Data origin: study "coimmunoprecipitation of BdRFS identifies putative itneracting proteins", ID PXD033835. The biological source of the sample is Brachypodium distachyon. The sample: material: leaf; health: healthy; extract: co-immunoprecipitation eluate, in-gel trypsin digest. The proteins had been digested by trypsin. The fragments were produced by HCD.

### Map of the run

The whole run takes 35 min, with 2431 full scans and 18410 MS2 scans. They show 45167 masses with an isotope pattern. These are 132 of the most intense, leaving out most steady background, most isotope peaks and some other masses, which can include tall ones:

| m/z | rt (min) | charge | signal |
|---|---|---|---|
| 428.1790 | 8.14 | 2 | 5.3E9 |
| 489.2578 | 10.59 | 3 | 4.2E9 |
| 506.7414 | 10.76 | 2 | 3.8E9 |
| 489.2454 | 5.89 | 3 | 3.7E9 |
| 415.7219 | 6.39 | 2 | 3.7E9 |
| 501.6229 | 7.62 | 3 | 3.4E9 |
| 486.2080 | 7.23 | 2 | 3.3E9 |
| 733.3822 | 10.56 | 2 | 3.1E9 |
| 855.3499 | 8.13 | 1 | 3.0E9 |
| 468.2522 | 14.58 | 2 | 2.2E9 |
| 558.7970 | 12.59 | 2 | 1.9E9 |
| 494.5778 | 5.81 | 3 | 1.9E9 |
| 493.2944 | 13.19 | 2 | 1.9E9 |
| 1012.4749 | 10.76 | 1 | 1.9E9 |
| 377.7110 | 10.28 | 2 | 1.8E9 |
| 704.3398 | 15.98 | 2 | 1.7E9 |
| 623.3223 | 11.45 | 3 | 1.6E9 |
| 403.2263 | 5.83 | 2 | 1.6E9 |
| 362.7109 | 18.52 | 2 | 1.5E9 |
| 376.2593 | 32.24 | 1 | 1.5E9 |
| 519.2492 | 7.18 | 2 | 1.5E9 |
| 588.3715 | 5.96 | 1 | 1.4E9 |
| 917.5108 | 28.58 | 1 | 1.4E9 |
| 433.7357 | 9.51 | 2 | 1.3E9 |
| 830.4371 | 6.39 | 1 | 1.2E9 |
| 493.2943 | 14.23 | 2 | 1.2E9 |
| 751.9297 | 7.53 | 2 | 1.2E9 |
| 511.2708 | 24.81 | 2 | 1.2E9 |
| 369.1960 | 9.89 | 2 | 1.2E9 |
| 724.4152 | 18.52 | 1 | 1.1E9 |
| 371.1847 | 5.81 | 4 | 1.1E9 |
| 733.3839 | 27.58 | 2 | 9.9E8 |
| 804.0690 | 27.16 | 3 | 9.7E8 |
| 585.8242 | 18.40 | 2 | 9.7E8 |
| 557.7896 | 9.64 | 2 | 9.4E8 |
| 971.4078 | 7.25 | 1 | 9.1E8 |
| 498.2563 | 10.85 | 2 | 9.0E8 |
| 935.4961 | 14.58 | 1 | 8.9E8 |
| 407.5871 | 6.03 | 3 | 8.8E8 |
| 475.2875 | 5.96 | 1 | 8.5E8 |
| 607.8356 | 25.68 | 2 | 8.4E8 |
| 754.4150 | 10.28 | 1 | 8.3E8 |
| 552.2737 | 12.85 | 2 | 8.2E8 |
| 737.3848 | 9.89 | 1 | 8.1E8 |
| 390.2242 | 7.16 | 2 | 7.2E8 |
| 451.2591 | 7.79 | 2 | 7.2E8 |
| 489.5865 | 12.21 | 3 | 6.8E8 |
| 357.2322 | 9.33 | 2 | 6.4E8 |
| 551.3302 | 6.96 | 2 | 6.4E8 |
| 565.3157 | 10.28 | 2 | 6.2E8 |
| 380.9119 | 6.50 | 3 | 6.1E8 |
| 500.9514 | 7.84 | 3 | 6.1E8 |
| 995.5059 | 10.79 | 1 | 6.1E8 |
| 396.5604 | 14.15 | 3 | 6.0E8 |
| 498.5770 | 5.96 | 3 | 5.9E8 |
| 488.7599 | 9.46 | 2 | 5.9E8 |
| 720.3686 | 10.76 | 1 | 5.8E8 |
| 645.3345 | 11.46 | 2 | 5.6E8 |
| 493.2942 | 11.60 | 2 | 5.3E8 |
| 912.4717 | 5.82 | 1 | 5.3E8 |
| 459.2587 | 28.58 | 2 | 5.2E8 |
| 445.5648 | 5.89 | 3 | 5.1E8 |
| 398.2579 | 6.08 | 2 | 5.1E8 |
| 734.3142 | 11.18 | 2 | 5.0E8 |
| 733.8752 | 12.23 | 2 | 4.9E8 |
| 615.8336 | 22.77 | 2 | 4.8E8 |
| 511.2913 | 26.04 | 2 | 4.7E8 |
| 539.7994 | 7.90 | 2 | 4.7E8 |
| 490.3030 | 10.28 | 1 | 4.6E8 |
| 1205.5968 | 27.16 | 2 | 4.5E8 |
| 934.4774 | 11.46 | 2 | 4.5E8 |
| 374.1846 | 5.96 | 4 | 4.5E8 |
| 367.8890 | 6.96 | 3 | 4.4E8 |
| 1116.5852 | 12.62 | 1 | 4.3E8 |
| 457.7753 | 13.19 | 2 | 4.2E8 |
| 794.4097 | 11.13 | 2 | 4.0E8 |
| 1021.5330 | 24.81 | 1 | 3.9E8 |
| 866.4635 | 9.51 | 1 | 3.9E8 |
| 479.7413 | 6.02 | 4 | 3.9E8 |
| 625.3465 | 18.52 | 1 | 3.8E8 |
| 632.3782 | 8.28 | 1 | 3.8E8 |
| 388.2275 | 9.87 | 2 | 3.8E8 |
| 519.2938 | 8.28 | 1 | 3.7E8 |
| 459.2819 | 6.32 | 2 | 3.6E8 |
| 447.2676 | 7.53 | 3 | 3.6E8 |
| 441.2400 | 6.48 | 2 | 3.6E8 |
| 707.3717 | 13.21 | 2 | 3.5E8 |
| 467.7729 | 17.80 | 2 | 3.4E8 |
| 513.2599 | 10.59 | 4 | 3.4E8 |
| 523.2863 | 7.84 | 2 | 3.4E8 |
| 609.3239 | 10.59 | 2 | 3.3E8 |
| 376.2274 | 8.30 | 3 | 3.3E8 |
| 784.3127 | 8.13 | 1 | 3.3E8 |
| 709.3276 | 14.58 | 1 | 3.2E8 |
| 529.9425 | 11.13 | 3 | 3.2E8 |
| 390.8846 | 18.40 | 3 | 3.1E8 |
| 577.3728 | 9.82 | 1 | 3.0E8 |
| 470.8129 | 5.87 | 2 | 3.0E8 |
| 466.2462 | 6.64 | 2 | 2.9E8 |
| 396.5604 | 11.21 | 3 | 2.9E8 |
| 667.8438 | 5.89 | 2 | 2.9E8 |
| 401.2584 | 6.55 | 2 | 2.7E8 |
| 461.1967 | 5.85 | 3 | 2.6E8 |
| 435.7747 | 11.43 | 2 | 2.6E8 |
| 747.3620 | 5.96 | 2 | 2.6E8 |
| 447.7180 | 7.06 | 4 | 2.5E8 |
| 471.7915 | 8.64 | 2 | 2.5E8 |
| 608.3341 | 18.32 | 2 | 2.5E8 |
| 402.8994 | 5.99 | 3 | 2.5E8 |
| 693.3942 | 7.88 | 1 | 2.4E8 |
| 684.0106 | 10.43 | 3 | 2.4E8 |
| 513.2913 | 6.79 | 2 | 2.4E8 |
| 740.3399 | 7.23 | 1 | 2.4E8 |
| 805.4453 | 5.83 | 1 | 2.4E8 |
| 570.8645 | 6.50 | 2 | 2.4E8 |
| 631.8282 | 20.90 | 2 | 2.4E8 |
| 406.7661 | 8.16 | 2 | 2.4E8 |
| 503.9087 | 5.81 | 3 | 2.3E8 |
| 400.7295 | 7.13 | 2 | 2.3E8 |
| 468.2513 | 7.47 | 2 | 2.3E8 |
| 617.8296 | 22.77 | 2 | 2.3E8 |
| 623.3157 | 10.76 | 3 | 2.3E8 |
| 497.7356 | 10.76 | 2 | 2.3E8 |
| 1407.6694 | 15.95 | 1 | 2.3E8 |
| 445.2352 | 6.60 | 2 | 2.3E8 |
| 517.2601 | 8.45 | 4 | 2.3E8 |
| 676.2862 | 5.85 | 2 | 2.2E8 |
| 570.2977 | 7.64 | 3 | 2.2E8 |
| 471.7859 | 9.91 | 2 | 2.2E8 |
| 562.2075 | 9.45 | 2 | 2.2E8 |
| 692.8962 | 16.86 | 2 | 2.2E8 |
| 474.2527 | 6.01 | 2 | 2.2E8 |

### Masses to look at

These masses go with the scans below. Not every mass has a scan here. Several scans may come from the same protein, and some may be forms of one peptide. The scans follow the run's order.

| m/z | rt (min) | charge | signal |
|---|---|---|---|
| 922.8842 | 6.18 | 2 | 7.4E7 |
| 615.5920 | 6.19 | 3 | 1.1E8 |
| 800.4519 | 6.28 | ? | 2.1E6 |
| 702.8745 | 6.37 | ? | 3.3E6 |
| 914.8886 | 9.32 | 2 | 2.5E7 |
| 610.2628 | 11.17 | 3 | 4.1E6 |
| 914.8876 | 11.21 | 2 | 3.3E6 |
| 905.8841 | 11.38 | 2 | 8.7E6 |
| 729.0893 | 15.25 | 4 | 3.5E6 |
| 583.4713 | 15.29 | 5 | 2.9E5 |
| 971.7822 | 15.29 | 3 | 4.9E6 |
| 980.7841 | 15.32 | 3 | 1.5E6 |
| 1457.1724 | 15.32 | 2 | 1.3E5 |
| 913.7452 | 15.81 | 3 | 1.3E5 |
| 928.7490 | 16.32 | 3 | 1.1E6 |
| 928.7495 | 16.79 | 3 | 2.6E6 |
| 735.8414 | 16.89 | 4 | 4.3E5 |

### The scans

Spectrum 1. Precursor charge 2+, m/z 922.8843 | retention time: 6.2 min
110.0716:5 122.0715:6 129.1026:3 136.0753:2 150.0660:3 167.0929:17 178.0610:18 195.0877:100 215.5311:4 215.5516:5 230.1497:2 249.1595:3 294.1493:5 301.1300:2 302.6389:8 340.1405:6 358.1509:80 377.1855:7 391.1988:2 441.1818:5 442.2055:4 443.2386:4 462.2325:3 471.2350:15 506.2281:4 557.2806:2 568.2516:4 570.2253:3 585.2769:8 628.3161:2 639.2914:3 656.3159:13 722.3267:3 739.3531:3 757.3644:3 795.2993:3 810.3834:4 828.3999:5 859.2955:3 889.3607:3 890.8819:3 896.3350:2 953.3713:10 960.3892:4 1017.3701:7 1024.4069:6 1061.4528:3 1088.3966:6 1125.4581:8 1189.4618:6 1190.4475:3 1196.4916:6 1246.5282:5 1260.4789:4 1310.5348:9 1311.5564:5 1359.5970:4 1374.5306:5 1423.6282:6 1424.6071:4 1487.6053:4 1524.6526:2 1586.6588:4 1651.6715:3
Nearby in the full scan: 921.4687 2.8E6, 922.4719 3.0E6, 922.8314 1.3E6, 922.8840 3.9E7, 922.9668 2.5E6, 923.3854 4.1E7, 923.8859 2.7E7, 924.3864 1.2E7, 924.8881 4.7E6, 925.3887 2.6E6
Matched peaks:
ion	m/z
y2 +M(+15.99)K	294.1493
y3 +M(+15.99)	441.1818
y4 +E	570.2253
y6 +C(+57.02)E	859.2955
y8 +GT	1017.3701
y9 +A	1088.3966
y10 +T	1189.4618
y11 +A	1260.4789
y12 +N	1374.5306
y13 +L	1487.6053
b2 +GH	195.0877
b3 +Y	358.1509
b4 +L	471.2350
b5 +N	585.2769
b6 +A	656.3159
b7 +T	757.3644
b8 +A	828.3999
y1-18	129.1026
y2-64	230.1497
y3-64	377.1855
y4-64	506.2281
y6-64	795.2993
y8-64	953.3713
y9-64	1024.4069
y10-64	1125.4581
y11-64	1196.4916
y12-64	1310.5348
y13-64	1423.6282
b3-18	340.1405
b5-17	568.2516
b6-17	639.2914
b7-18	739.3531
b8-18	810.3834
a2	167.0929
a4	443.2386
a5	557.2806
a6	628.3161
p-64^2	890.8819
int. HY	301.1300
int. YLN	391.1988
int. YLNA	462.2325
immonium H	110.0716
immonium Y	136.0753
Proposed peptide: GHYLNATAGTC(+57.02)EEM(+15.99)M(+15.99)K
Match confidence: 0.99
Protein: Ribulose bisphosphate carboxylase large chain (rbcL, B3TN59)

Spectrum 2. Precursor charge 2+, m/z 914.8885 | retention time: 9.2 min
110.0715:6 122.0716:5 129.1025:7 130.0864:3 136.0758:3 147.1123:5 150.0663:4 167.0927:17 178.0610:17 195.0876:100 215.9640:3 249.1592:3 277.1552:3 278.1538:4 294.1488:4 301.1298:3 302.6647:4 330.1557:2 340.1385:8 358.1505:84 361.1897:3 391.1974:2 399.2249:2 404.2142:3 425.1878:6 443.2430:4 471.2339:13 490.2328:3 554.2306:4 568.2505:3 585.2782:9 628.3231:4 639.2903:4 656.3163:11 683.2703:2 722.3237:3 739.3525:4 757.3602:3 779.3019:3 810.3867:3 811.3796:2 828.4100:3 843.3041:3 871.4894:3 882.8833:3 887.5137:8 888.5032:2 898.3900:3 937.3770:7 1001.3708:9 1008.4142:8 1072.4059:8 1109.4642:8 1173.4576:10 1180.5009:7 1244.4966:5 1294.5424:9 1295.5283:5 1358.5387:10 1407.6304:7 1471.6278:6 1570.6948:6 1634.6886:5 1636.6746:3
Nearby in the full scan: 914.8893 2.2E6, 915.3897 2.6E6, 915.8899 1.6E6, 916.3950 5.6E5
Against scan 1, the neutral mass is about 15.99 Da lighter. The peaks in common include scan 1's b2, b3, b4, b5, b6, b7 and b8. Moved by the same mass: scan 1's y2 to 278.1538, y3 to 425.1878, y4 to 554.2306, y6 to 843.3041, y8 to 1001.3708.
Matched peaks:
ion	m/z
y1 +K	147.1123
y2 +M	278.1538
y3 +M(+15.99)	425.1878
y4 +E	554.2306
y5 +E	683.2703
y6 +C(+57.02)	843.3041
y8 +GT	1001.3708
y9 +A	1072.4059
y10 +T	1173.4576
y11 +A	1244.4966
y12 +N	1358.5387
y13 +L	1471.6278
y14 +Y	1634.6886
b2 +GH	195.0876
b3 +Y	358.1505
b4 +L	471.2339
b5 +N	585.2782
b6 +A	656.3163
b7 +T	757.3602
b8 +A	828.4100
y1-18	129.1025
y1-17	130.0864
y3-64	361.1897
y4-64	490.2328
y6-64	779.3019
y8-64	937.3770
y9-64	1008.4142
y10-64	1109.4642
y11-64	1180.5009
y12-64	1294.5424
y13-64	1407.6304
y14-64	1570.6948
b3-18	340.1385
b5-17	568.2505
b6-17	639.2903
b7-18	739.3525
b8-18	810.3867
b8-17	811.3796
a2	167.0927
a3	330.1557
a4	443.2430
a6	628.3231
p-64^2	882.8833
int. YL-28	249.1592
int. YL	277.1552
int. HY	301.1298
int. YLN	391.1974
immonium H	110.0715
immonium Y	136.0758
Proposed peptide: GHYLNATAGTC(+57.02)EEM(+15.99)MK
Match confidence: 0.50
Not ruled out: GHYLNATAGTC(+57.02)EEMM(+15.99)K (prob. 0.45)
Protein: Ribulose bisphosphate carboxylase large chain (rbcL, B3TN59)

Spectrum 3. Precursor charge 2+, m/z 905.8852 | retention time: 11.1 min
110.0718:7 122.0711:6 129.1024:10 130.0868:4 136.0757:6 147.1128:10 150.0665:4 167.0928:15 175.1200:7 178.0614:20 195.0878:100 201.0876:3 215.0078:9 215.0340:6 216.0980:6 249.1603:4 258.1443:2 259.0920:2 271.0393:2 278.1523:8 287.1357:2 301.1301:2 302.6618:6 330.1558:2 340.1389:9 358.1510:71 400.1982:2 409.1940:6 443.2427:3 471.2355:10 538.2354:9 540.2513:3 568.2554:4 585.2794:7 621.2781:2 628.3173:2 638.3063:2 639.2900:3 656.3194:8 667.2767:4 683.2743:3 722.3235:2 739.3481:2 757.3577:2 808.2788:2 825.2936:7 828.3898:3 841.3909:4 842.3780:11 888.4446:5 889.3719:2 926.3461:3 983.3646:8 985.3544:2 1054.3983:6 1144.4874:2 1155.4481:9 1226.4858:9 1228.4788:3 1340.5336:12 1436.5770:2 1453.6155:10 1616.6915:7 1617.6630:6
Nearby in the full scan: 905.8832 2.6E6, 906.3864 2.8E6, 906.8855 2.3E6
Matched peaks:
ion	m/z
y1 +K	147.1128
y2 +M	278.1523
y5 +EEM(+15.99)	683.2743
y7 +T(-18.01)C(+57.02)	926.3461
y8 +G	983.3646
y9 +A	1054.3983
y10 +T	1155.4481
y11 +A	1226.4858
y12 +N	1340.5336
y13 +L	1453.6155
y14 +Y	1616.6915
b2 +GH	195.0878
b3 +Y	358.1510
b4 +L	471.2355
b5 +N	585.2794
b6 +A	656.3194
b7 +T	757.3577
y1-18	129.1024
y1-17	130.0868
y6-18	825.2936
y13-17	1436.5770
b3-18	340.1389
b5-17	568.2554
b6-18	638.3063
b6-17	639.2900
b7-18	739.3481
a2	167.0928
a3	330.1558
a4	443.2427
a6	628.3173
int. EE	259.0920
int. NAT	287.1357
int. HY	301.1301
immonium H	110.0718
immonium Y	136.0757
Proposed peptide: GHYLNATAGT(-18.01)C(+57.02)EEM(+15.99)MK
Match confidence: 0.30
Not ruled out: GHYLNATAGTC(+57.02)E(-18.01)EM(+15.99)MK (prob. 0.30); GHYLNATAGTC(+57.02)EE(-18.01)M(+15.99)MK (prob. 0.30)
Protein: Ribulose bisphosphate carboxylase large chain (rbcL, B3TN59)

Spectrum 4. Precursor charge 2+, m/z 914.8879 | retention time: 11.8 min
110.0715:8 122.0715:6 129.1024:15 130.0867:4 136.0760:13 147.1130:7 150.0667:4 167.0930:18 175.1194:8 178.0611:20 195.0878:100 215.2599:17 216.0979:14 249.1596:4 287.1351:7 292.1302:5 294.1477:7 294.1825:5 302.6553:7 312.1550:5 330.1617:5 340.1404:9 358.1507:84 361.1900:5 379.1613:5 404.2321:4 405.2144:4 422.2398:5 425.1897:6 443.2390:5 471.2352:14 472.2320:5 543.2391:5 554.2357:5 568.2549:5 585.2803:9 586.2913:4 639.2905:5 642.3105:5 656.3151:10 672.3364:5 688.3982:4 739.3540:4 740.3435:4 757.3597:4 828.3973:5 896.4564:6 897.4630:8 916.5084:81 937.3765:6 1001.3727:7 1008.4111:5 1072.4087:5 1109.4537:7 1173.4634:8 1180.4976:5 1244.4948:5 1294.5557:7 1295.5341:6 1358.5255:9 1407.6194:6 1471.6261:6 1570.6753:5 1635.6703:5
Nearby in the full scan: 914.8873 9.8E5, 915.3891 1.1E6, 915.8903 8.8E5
Against scan 1, the neutral mass is about 15.99 Da lighter. Recurring here: scan 1's b2, b3, b4, b5, b6, b7, b8 and y2. Moved by the same mass: that scan's y3 to 425.1897, y4 to 554.2357, y8 to 1001.3727, y9 to 1072.4087, y10 to 1173.4634.
Matched peaks:
ion	m/z
y1 +K	147.1130
y2 +M(+15.99)	294.1477
y3 +M	425.1897
y4 +E	554.2357
y8	1001.3727
y9 +A	1072.4087
y10 +T	1173.4634
y11 +A	1244.4948
y12 +N	1358.5255
y13 +L	1471.6261
b2 +GH	195.0878
b3 +Y	358.1507
b4 +L	471.2352
b5 +N	585.2803
b6 +A	656.3151
b7 +T	757.3597
b8 +A	828.3973
y1-18	129.1024
y1-17	130.0867
y3-64	361.1900
y8-64	937.3765
y9-64	1008.4111
y10-64	1109.4537
y11-64	1180.4976
y13-64	1407.6194
b3-18	340.1404
b5-17	568.2549
b6-17	639.2905
b7-18	739.3540
b7-17	740.3435
a2	167.0930
a4	443.2390
int. NAT	287.1351
immonium H	110.0715
immonium Y	136.0760
Proposed peptide: GHYLNATAGTC(+57.02)EEMM(+15.99)K
Match confidence: 0.95
Protein: Ribulose bisphosphate carboxylase large chain (rbcL, B3TN59)

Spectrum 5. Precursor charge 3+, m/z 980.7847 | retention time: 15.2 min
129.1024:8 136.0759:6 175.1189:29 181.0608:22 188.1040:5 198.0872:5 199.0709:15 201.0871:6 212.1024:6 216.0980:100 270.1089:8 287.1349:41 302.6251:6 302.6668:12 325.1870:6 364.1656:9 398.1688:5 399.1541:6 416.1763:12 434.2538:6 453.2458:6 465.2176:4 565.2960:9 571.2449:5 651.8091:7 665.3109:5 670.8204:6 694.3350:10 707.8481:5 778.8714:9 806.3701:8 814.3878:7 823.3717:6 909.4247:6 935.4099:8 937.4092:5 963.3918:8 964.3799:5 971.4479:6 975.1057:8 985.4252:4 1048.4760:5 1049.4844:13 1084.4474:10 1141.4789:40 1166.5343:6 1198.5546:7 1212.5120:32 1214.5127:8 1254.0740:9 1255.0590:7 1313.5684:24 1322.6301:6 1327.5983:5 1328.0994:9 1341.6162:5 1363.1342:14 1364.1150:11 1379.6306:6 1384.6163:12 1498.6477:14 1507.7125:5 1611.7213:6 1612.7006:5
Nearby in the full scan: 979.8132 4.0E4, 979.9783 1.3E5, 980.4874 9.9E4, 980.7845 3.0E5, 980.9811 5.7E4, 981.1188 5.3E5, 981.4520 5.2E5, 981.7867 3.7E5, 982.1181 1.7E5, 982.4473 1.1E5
Matched peaks:
ion	m/z
y1 +R	175.1189
y3 +MK	434.2538
y4 +M	565.2960
y5 +E	694.3350
y6 +E	823.3717
y8 +TC(+57.02)	1084.4474
y9 +G	1141.4789
y9^2	571.2449
y10 +A	1212.5120
y11 +T	1313.5684
y12 +A	1384.6163
y13 +N	1498.6477
y14 +L	1611.7213
y14^2	806.3701
y21^2	1198.5546
y23^2 +ET(+27.99)	1327.5983
y24^2 +A	1363.1342
b2 +SQ	216.0980
b3 +A	287.1349
b4 +E	416.1763
b11	1166.5343
b12^2 +Y	665.3109
b14^2 +LN	778.8714
b15^2 +A	814.3878
y22-18^2	1254.0740
b2-18	198.0872
b2-17	199.0709
b3-17	270.1089
b4-18	398.1688
b4-17	399.1541
a2	188.1040
p-17^3	975.1057
int. AE	201.0871
immonium Y	136.0759
y23^2 M+1	1328.0994
Proposed peptide: SQAET(+27.99)GEIKGHYLNATAGTC(+57.02)EEMMKR
Match confidence: 0.85
Not ruled out: something unlisted (prob. 0.15)
Protein: Ribulose bisphosphate carboxylase large chain (rbcL, B3TN59)

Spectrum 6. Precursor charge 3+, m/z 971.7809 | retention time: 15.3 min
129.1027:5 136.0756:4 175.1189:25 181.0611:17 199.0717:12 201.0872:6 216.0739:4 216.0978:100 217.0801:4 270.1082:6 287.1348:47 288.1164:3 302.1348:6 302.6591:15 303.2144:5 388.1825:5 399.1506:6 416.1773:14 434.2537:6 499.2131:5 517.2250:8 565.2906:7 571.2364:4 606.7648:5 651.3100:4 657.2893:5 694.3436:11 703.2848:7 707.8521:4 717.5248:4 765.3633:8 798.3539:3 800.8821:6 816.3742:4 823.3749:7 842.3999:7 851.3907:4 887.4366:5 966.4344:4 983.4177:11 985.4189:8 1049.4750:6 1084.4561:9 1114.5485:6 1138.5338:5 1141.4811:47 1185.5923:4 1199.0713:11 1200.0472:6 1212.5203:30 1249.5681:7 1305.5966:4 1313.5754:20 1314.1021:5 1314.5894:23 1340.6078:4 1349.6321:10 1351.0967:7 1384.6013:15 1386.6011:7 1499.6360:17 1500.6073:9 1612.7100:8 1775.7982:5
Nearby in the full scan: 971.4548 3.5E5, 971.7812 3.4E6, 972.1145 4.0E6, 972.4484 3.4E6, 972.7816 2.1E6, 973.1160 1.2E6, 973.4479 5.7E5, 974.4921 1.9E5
Compared with scan 5, this peptide measures about 27.01 Da lighter. Recurring here: scan 5's y5, y6, y8, y9, y9^2, y10, y11 and y12. Moved by the same mass, divided by the ion's charge: scan 5's b14^2 to 765.3633, b15^2 to 800.8821, y23^2 to 1314.1021, y24^2 to 1349.6321.
Matched peaks:
ion	m/z
y1 +R	175.1189
y2 +K	303.2144
y3 +M	434.2537
y4 +M	565.2906
y5 +E	694.3436
y6 +E	823.3749
y7 +C(+57.02)	983.4177
y8 +T	1084.4561
y9 +G	1141.4811
y9^2	571.2364
y10 +A	1212.5203
y10^2	606.7648
y11 +T	1313.5754
y11^2	657.2893
y12 +A	1384.6013
y13 +N(+0.98)	1499.6360
y14 +L	1612.7100
y15 +Y	1775.7982
y17^2 +GH	985.4189
y18^2 +K	1049.4750
y21^2 +GEI	1199.0713
y22^2 +T	1249.5681
y23^2 +E	1314.1021
y24^2 +A	1349.6321
b2 +SQ	216.0978
b3 +A	287.1348
b4 +E	416.1773
b5 +T	517.2250
b7 +GE	703.2848
b8 +I	816.3742
b11 +KGH	1138.5338
b12^2 +Y	651.3100
b13^2 +L	707.8521
b14^2 +N(+0.98)	765.3633
b15^2 +A	800.8821
b16^2 +T	851.3907
y23-17^2	1305.5966
y24-18^2	1340.6078
b2-17	199.0717
b3-17	270.1082
b4-17	399.1506
b5-18	499.2131
b8-18	798.3539
b16-18^2	842.3999
a4	388.1825
int. AE	201.0872
int. ETG	288.1164
int. AET	302.1348
immonium Y	136.0756
y11 M+1	1314.5894
Proposed peptide: SQAETGEIKGHYLN(+0.98)ATAGTC(+57.02)EEMMKR
Match confidence: 0.99
Protein: Ribulose bisphosphate carboxylase large chain (rbcL, B3TN59)

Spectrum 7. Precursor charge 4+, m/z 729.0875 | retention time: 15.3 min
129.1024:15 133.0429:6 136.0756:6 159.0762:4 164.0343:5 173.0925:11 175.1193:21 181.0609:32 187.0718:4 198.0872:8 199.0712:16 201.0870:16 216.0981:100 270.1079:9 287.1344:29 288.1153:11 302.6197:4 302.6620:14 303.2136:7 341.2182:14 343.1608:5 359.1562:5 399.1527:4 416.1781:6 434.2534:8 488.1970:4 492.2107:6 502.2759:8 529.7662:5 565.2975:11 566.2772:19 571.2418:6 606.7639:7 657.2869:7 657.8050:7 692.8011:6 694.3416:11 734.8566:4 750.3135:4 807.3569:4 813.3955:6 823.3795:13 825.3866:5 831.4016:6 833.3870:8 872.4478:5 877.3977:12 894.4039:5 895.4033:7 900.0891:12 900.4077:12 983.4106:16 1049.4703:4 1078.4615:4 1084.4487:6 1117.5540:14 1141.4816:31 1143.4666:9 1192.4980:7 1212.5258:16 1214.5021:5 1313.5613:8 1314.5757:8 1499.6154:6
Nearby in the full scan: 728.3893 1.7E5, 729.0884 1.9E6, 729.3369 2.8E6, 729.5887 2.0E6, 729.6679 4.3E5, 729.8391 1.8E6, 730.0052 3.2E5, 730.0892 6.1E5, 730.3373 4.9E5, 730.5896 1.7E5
The same neutral mass as scan 6, in a different charge state and at about the same time. Recurring here: that scan's y9, y9^2, y10, y10^2, y11, y11^2, y13 and y18^2.
Matched peaks:
ion	m/z
y1 +R	175.1193
y2 +K	303.2136
y3 +M	434.2534
y4 +M	565.2975
y5 +E	694.3416
y6 +E	823.3795
y7 +C(+57.02)	983.4106
y7^2	492.2107
y8 +T	1084.4487
y9 +G	1141.4816
y9^2	571.2418
y10 +A	1212.5258
y10^2	606.7639
y11 +T	1313.5613
y11^2	657.2869
y12^2 +A	692.8011
y13 +N(+0.98)	1499.6154
y13^2	750.3135
y18^2	1049.4703
y22^3	833.3870
y24^3 +AE	900.0891
b2 +SQ	216.0981
b3 +A	287.1344
b4 +E	416.1781
b2-18	198.0872
b2-17	199.0712
b3-17	270.1079
b4-17	399.1527
int. TG	159.0762
int. AT	173.0925
int. GE	187.0718
int. AE	201.0870
int. AETG	359.1562
immonium C(cam)	133.0429
immonium Y	136.0756
y11 M+1	1314.5757
Proposed peptide: SQAETGEIKGHYLN(+0.98)ATAGTC(+57.02)EEMMKR
Match confidence: 0.95
Protein: Ribulose bisphosphate carboxylase large chain (rbcL, B3TN59)

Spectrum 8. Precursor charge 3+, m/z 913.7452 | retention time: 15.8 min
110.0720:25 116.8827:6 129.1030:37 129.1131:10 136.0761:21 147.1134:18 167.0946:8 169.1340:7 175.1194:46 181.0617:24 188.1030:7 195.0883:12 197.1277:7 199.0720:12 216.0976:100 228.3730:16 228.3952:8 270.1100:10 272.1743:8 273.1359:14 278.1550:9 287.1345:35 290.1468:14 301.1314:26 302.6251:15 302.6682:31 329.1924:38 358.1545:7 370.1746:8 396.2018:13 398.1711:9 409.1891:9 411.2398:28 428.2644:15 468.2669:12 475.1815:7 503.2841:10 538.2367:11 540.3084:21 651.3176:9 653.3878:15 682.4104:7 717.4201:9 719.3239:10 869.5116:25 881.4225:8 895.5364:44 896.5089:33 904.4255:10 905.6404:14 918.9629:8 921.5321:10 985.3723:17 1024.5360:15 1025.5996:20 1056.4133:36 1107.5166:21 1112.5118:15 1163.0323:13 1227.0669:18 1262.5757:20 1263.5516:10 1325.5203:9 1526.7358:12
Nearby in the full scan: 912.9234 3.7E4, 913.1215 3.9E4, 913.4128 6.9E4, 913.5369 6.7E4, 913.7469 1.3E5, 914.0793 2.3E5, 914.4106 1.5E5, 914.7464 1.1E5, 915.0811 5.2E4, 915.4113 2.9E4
Matched peaks:
ion	m/z
y1 +K	147.1134
y2 +M	278.1550
y3 +M	409.1891
y4 +E	538.2367
y8	985.3723
y9 +A	1056.4133
y12 +N(-17.03)AT	1325.5203
y22^2	1227.0669
y23^2 +A	1262.5757
b2 +SQ	216.0976
b3 +A	287.1345
b12^2	651.3176
y1-18	129.1030
b2-17	199.0720
b3-17	270.1100
b4-18	398.1711
a2	188.1030
int. GHY	358.1545
immonium H	110.0720
immonium Y	136.0761
Proposed peptide: SQAETGEIKGHYLN(-17.03)ATAGTC(+57.02)EEMMK
Match confidence: 0.35
Not ruled out: something unlisted (prob. 0.65)
Protein: Ribulose bisphosphate carboxylase large chain (rbcL, B3TN59), if the peptide is right

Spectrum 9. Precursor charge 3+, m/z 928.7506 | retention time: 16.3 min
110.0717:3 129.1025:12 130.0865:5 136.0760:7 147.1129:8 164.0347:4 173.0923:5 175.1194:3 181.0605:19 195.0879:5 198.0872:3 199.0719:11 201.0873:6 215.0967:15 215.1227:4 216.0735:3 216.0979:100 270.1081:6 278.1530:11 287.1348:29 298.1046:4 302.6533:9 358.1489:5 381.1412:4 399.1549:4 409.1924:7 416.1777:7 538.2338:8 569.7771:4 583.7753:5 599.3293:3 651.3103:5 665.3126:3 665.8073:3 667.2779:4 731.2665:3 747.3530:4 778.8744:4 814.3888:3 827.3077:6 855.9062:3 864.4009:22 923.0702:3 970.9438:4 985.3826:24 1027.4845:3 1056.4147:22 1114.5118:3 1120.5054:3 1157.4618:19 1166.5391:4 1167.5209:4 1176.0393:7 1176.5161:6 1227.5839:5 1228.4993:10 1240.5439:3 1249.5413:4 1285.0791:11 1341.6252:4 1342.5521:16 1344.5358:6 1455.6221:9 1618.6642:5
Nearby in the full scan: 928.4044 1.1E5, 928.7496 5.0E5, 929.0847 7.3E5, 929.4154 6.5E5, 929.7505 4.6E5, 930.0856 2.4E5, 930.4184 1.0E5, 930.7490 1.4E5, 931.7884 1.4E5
Compared with scan 5, the neutral mass is about 156.10 Da lighter. Recurring here: that scan's b2, b3, b4, b11, b12^2, b14^2 and b15^2. Moved by the same mass: that scan's y3 to 278.1530 (y2 here), y4 to 409.1924 (y3 here), y5 to 538.2338 (y4 here), y6 to 667.2779 (y5 here), y9 to 985.3826 (y8 here).
Matched peaks:
ion	m/z
y1 +K	147.1129
y2 +M	278.1530
y3 +M	409.1924
y4 +E	538.2338
y5 +E	667.2779
y6 +C(+57.02)	827.3077
y8 +GT	985.3826
y9 +A	1056.4147
y10 +T	1157.4618
y11 +A	1228.4993
y12 +N	1342.5521
y13 +L	1455.6221
y14 +Y	1618.6642
y17^2 +KGH	970.9438
y18^2 +I	1027.4845
y20^2 +GE	1120.5054
y22^2 +ET(+27.99)	1249.5413
y23^2 +A	1285.0791
b2 +SQ	216.0979
b3 +A	287.1348
b4 +E	416.1777
b11	1166.5391
b11^2	583.7753
b12^2 +Y	665.3126
b14^2 +LN	778.8744
b15^2 +A	814.3888
y1-18	129.1025
y1-17	130.0865
y21-18^2	1176.0393
y21-17^2	1176.5161
y22-18^2	1240.5439
b2-18	198.0872
b2-17	199.0719
b3-17	270.1081
b4-17	399.1549
b16-18^2	855.9062
p-17^3	923.0702
int. AT	173.0923
int. GH	195.0879
int. AE	201.0873
int. GHY	358.1489
immonium H	110.0717
immonium Y	136.0760
Proposed peptide: SQAET(+27.99)GEIKGHYLNATAGTC(+57.02)EEMMK
Match confidence: 0.90
Protein: Ribulose bisphosphate carboxylase large chain (rbcL, B3TN59)

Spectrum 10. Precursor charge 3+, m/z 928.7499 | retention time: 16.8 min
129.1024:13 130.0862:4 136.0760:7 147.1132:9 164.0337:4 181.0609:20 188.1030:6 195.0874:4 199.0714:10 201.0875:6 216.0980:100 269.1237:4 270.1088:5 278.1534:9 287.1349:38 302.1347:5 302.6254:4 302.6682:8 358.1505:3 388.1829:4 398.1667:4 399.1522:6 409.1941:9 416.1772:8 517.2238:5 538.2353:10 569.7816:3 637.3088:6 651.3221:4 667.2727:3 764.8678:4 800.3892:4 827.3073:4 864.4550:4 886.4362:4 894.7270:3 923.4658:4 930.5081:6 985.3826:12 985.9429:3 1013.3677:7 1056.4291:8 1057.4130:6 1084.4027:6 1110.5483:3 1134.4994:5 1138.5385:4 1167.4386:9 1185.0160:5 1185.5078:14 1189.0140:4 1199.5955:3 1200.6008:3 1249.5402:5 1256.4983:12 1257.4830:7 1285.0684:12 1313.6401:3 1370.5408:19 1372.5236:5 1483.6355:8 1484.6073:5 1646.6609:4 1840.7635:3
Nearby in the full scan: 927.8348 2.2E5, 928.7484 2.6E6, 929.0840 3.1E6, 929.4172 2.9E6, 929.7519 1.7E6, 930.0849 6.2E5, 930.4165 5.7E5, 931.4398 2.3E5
The same precursor as scan 9. A modification may sit on another residue here, which would move the fragments between the two sites. Recurring here: scan 9's y1, y2, y3, y4, y5, y6, y22^2 and y23^2.
Matched peaks:
ion	m/z
y1 +K	147.1132
y2 +M	278.1534
y3 +M	409.1941
y4 +E	538.2353
y5 +E	667.2727
y6 +C(+57.02)	827.3073
y8 +GT(+27.99)	1013.3677
y9 +A	1084.4027
y11 +AT	1256.4983
y12 +N	1370.5408
y13 +L	1483.6355
y14 +Y	1646.6609
y16 +GH	1840.7635
y20^2	1134.4994
y21^2 +T	1185.0160
y22^2 +E	1249.5402
y23^2 +A	1285.0684
b2 +SQ	216.0980
b3 +A	287.1349
b4 +E	416.1772
b5 +T	517.2238
b11	1138.5385
b11^2	569.7816
b12^2 +Y	651.3221
b14^2 +LN	764.8678
b15^2 +A	800.3892
b17^2 +TA	886.4362
y1-18	129.1024
y1-17	130.0862
y10-18	1167.4386
b2-17	199.0714
b3-18	269.1237
b3-17	270.1088
b4-18	398.1667
b4-17	399.1522
a2	188.1030
a4	388.1829
a11	1110.5483
int. GH	195.0874
int. AE	201.0875
int. AET	302.1347
int. GHY	358.1505
immonium Y	136.0760
y21^2 M+1	1185.5078
Proposed peptide: SQAETGEIKGHYLNATAGT(+27.99)C(+57.02)EEMMK
Match confidence: 0.85
Not ruled out: something unlisted (prob. 0.15)
Protein: Ribulose bisphosphate carboxylase large chain (rbcL, B3TN59)

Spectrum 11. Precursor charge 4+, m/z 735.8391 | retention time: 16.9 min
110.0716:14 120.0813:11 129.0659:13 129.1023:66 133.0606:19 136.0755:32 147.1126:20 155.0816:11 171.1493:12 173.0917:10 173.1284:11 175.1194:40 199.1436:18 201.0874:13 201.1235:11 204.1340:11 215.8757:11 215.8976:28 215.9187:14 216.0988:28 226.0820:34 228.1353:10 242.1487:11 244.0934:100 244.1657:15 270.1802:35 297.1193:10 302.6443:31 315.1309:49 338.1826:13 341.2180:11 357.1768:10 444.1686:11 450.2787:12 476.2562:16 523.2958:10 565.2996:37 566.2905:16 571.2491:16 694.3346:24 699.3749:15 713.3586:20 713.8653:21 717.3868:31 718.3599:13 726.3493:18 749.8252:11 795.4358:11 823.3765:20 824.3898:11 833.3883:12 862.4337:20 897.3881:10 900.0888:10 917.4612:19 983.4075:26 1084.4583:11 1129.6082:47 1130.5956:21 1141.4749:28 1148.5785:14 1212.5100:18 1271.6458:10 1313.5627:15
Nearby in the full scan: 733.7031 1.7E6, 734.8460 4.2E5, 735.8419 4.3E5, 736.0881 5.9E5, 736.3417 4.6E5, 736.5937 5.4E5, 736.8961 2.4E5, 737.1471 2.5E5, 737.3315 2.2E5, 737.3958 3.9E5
The same neutral mass as scan 5, at another charge, but 2 min later. A modification may sit on another residue here, which would move the fragments between the two sites. Shared peaks include that scan's y4, y5, y6, y8, y9, y9^2, y10 and y11.
Matched peaks:
ion	m/z
y1 +R	175.1194
y4 +MMK	565.2996
y5 +E	694.3346
y6 +E	823.3765
y7 +C(+57.02)	983.4075
y8 +T	1084.4583
y9 +G	1141.4749
y9^2	571.2491
y10 +A	1212.5100
y11 +T	1313.5627
y13^2 +NA	749.8252
b2 +(+27.99)-SQ	244.0934
b3 +A	315.1309
b4 +E	444.1686
b2-18	226.0820
b3-18	297.1193
a2	216.0988
int. AG	129.0659
int. AT-18	155.0816
int. AT	173.0917
int. AE	201.0874
int. LN	228.1353
immonium H	110.0716
immonium Y	136.0755
Proposed peptide: (+27.99)-SQAETGEIKGHYLNATAGTC(+57.02)EEMMKR
Match confidence: 0.50
Not ruled out: S(+27.99)QAETGEIKGHYLNATAGTC(+57.02)EEMMKR (prob. 0.40)
Protein: Ribulose bisphosphate carboxylase large chain (rbcL, B3TN59)

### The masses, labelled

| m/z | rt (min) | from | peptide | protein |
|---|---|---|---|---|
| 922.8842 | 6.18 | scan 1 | GHYLNATAGTC(+57.02)EEM(+15.99)M(+15.99)K | rbcL |
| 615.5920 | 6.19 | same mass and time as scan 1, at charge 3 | GHYLNATAGTC(+57.02)EEM(+15.99)M(+15.99)K | rbcL |
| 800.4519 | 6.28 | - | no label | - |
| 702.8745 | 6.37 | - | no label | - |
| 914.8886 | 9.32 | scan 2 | GHYLNATAGTC(+57.02)EEM(+15.99)MK (site uncertain) | rbcL |
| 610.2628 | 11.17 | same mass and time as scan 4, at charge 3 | GHYLNATAGTC(+57.02)EEMM(+15.99)K | rbcL |
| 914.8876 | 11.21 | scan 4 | GHYLNATAGTC(+57.02)EEMM(+15.99)K | rbcL |
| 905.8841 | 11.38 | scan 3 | GHYLNATAGT(-18.01)C(+57.02)EEM(+15.99)MK (site uncertain) | rbcL |
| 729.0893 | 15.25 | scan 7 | SQAETGEIKGHYLN(+0.98)ATAGTC(+57.02)EEMMKR | rbcL |
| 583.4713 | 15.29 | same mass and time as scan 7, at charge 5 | SQAETGEIKGHYLN(+0.98)ATAGTC(+57.02)EEMMKR | rbcL |
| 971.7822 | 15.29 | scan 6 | SQAETGEIKGHYLN(+0.98)ATAGTC(+57.02)EEMMKR | rbcL |
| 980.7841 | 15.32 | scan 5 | SQAET(+27.99)GEIKGHYLNATAGTC(+57.02)EEMMKR | rbcL |
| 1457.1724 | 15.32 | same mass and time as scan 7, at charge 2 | SQAETGEIKGHYLN(+0.98)ATAGTC(+57.02)EEMMKR | rbcL |
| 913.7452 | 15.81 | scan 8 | SQAETGEIKGHYLN(-17.03)ATAGTC(+57.02)EEMMK (only a guess) | rbcL, if the peptide is right |
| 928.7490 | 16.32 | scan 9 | SQAET(+27.99)GEIKGHYLNATAGTC(+57.02)EEMMK | rbcL |
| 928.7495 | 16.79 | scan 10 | SQAETGEIKGHYLNATAGT(+27.99)C(+57.02)EEMMK | rbcL |
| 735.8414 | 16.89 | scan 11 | (+27.99)-SQAETGEIKGHYLNATAGTC(+57.02)EEMMKR (site uncertain) | rbcL |

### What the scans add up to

- Scans 1, 2, 3, 4, 5, 6, 7, 9, 10 and 11: 3 peptides of Ribulose bisphosphate carboxylase large chain (rbcL, B3TN59). These scans cover residues 228-253 of its 476 residues. Scan 8 may belong here too.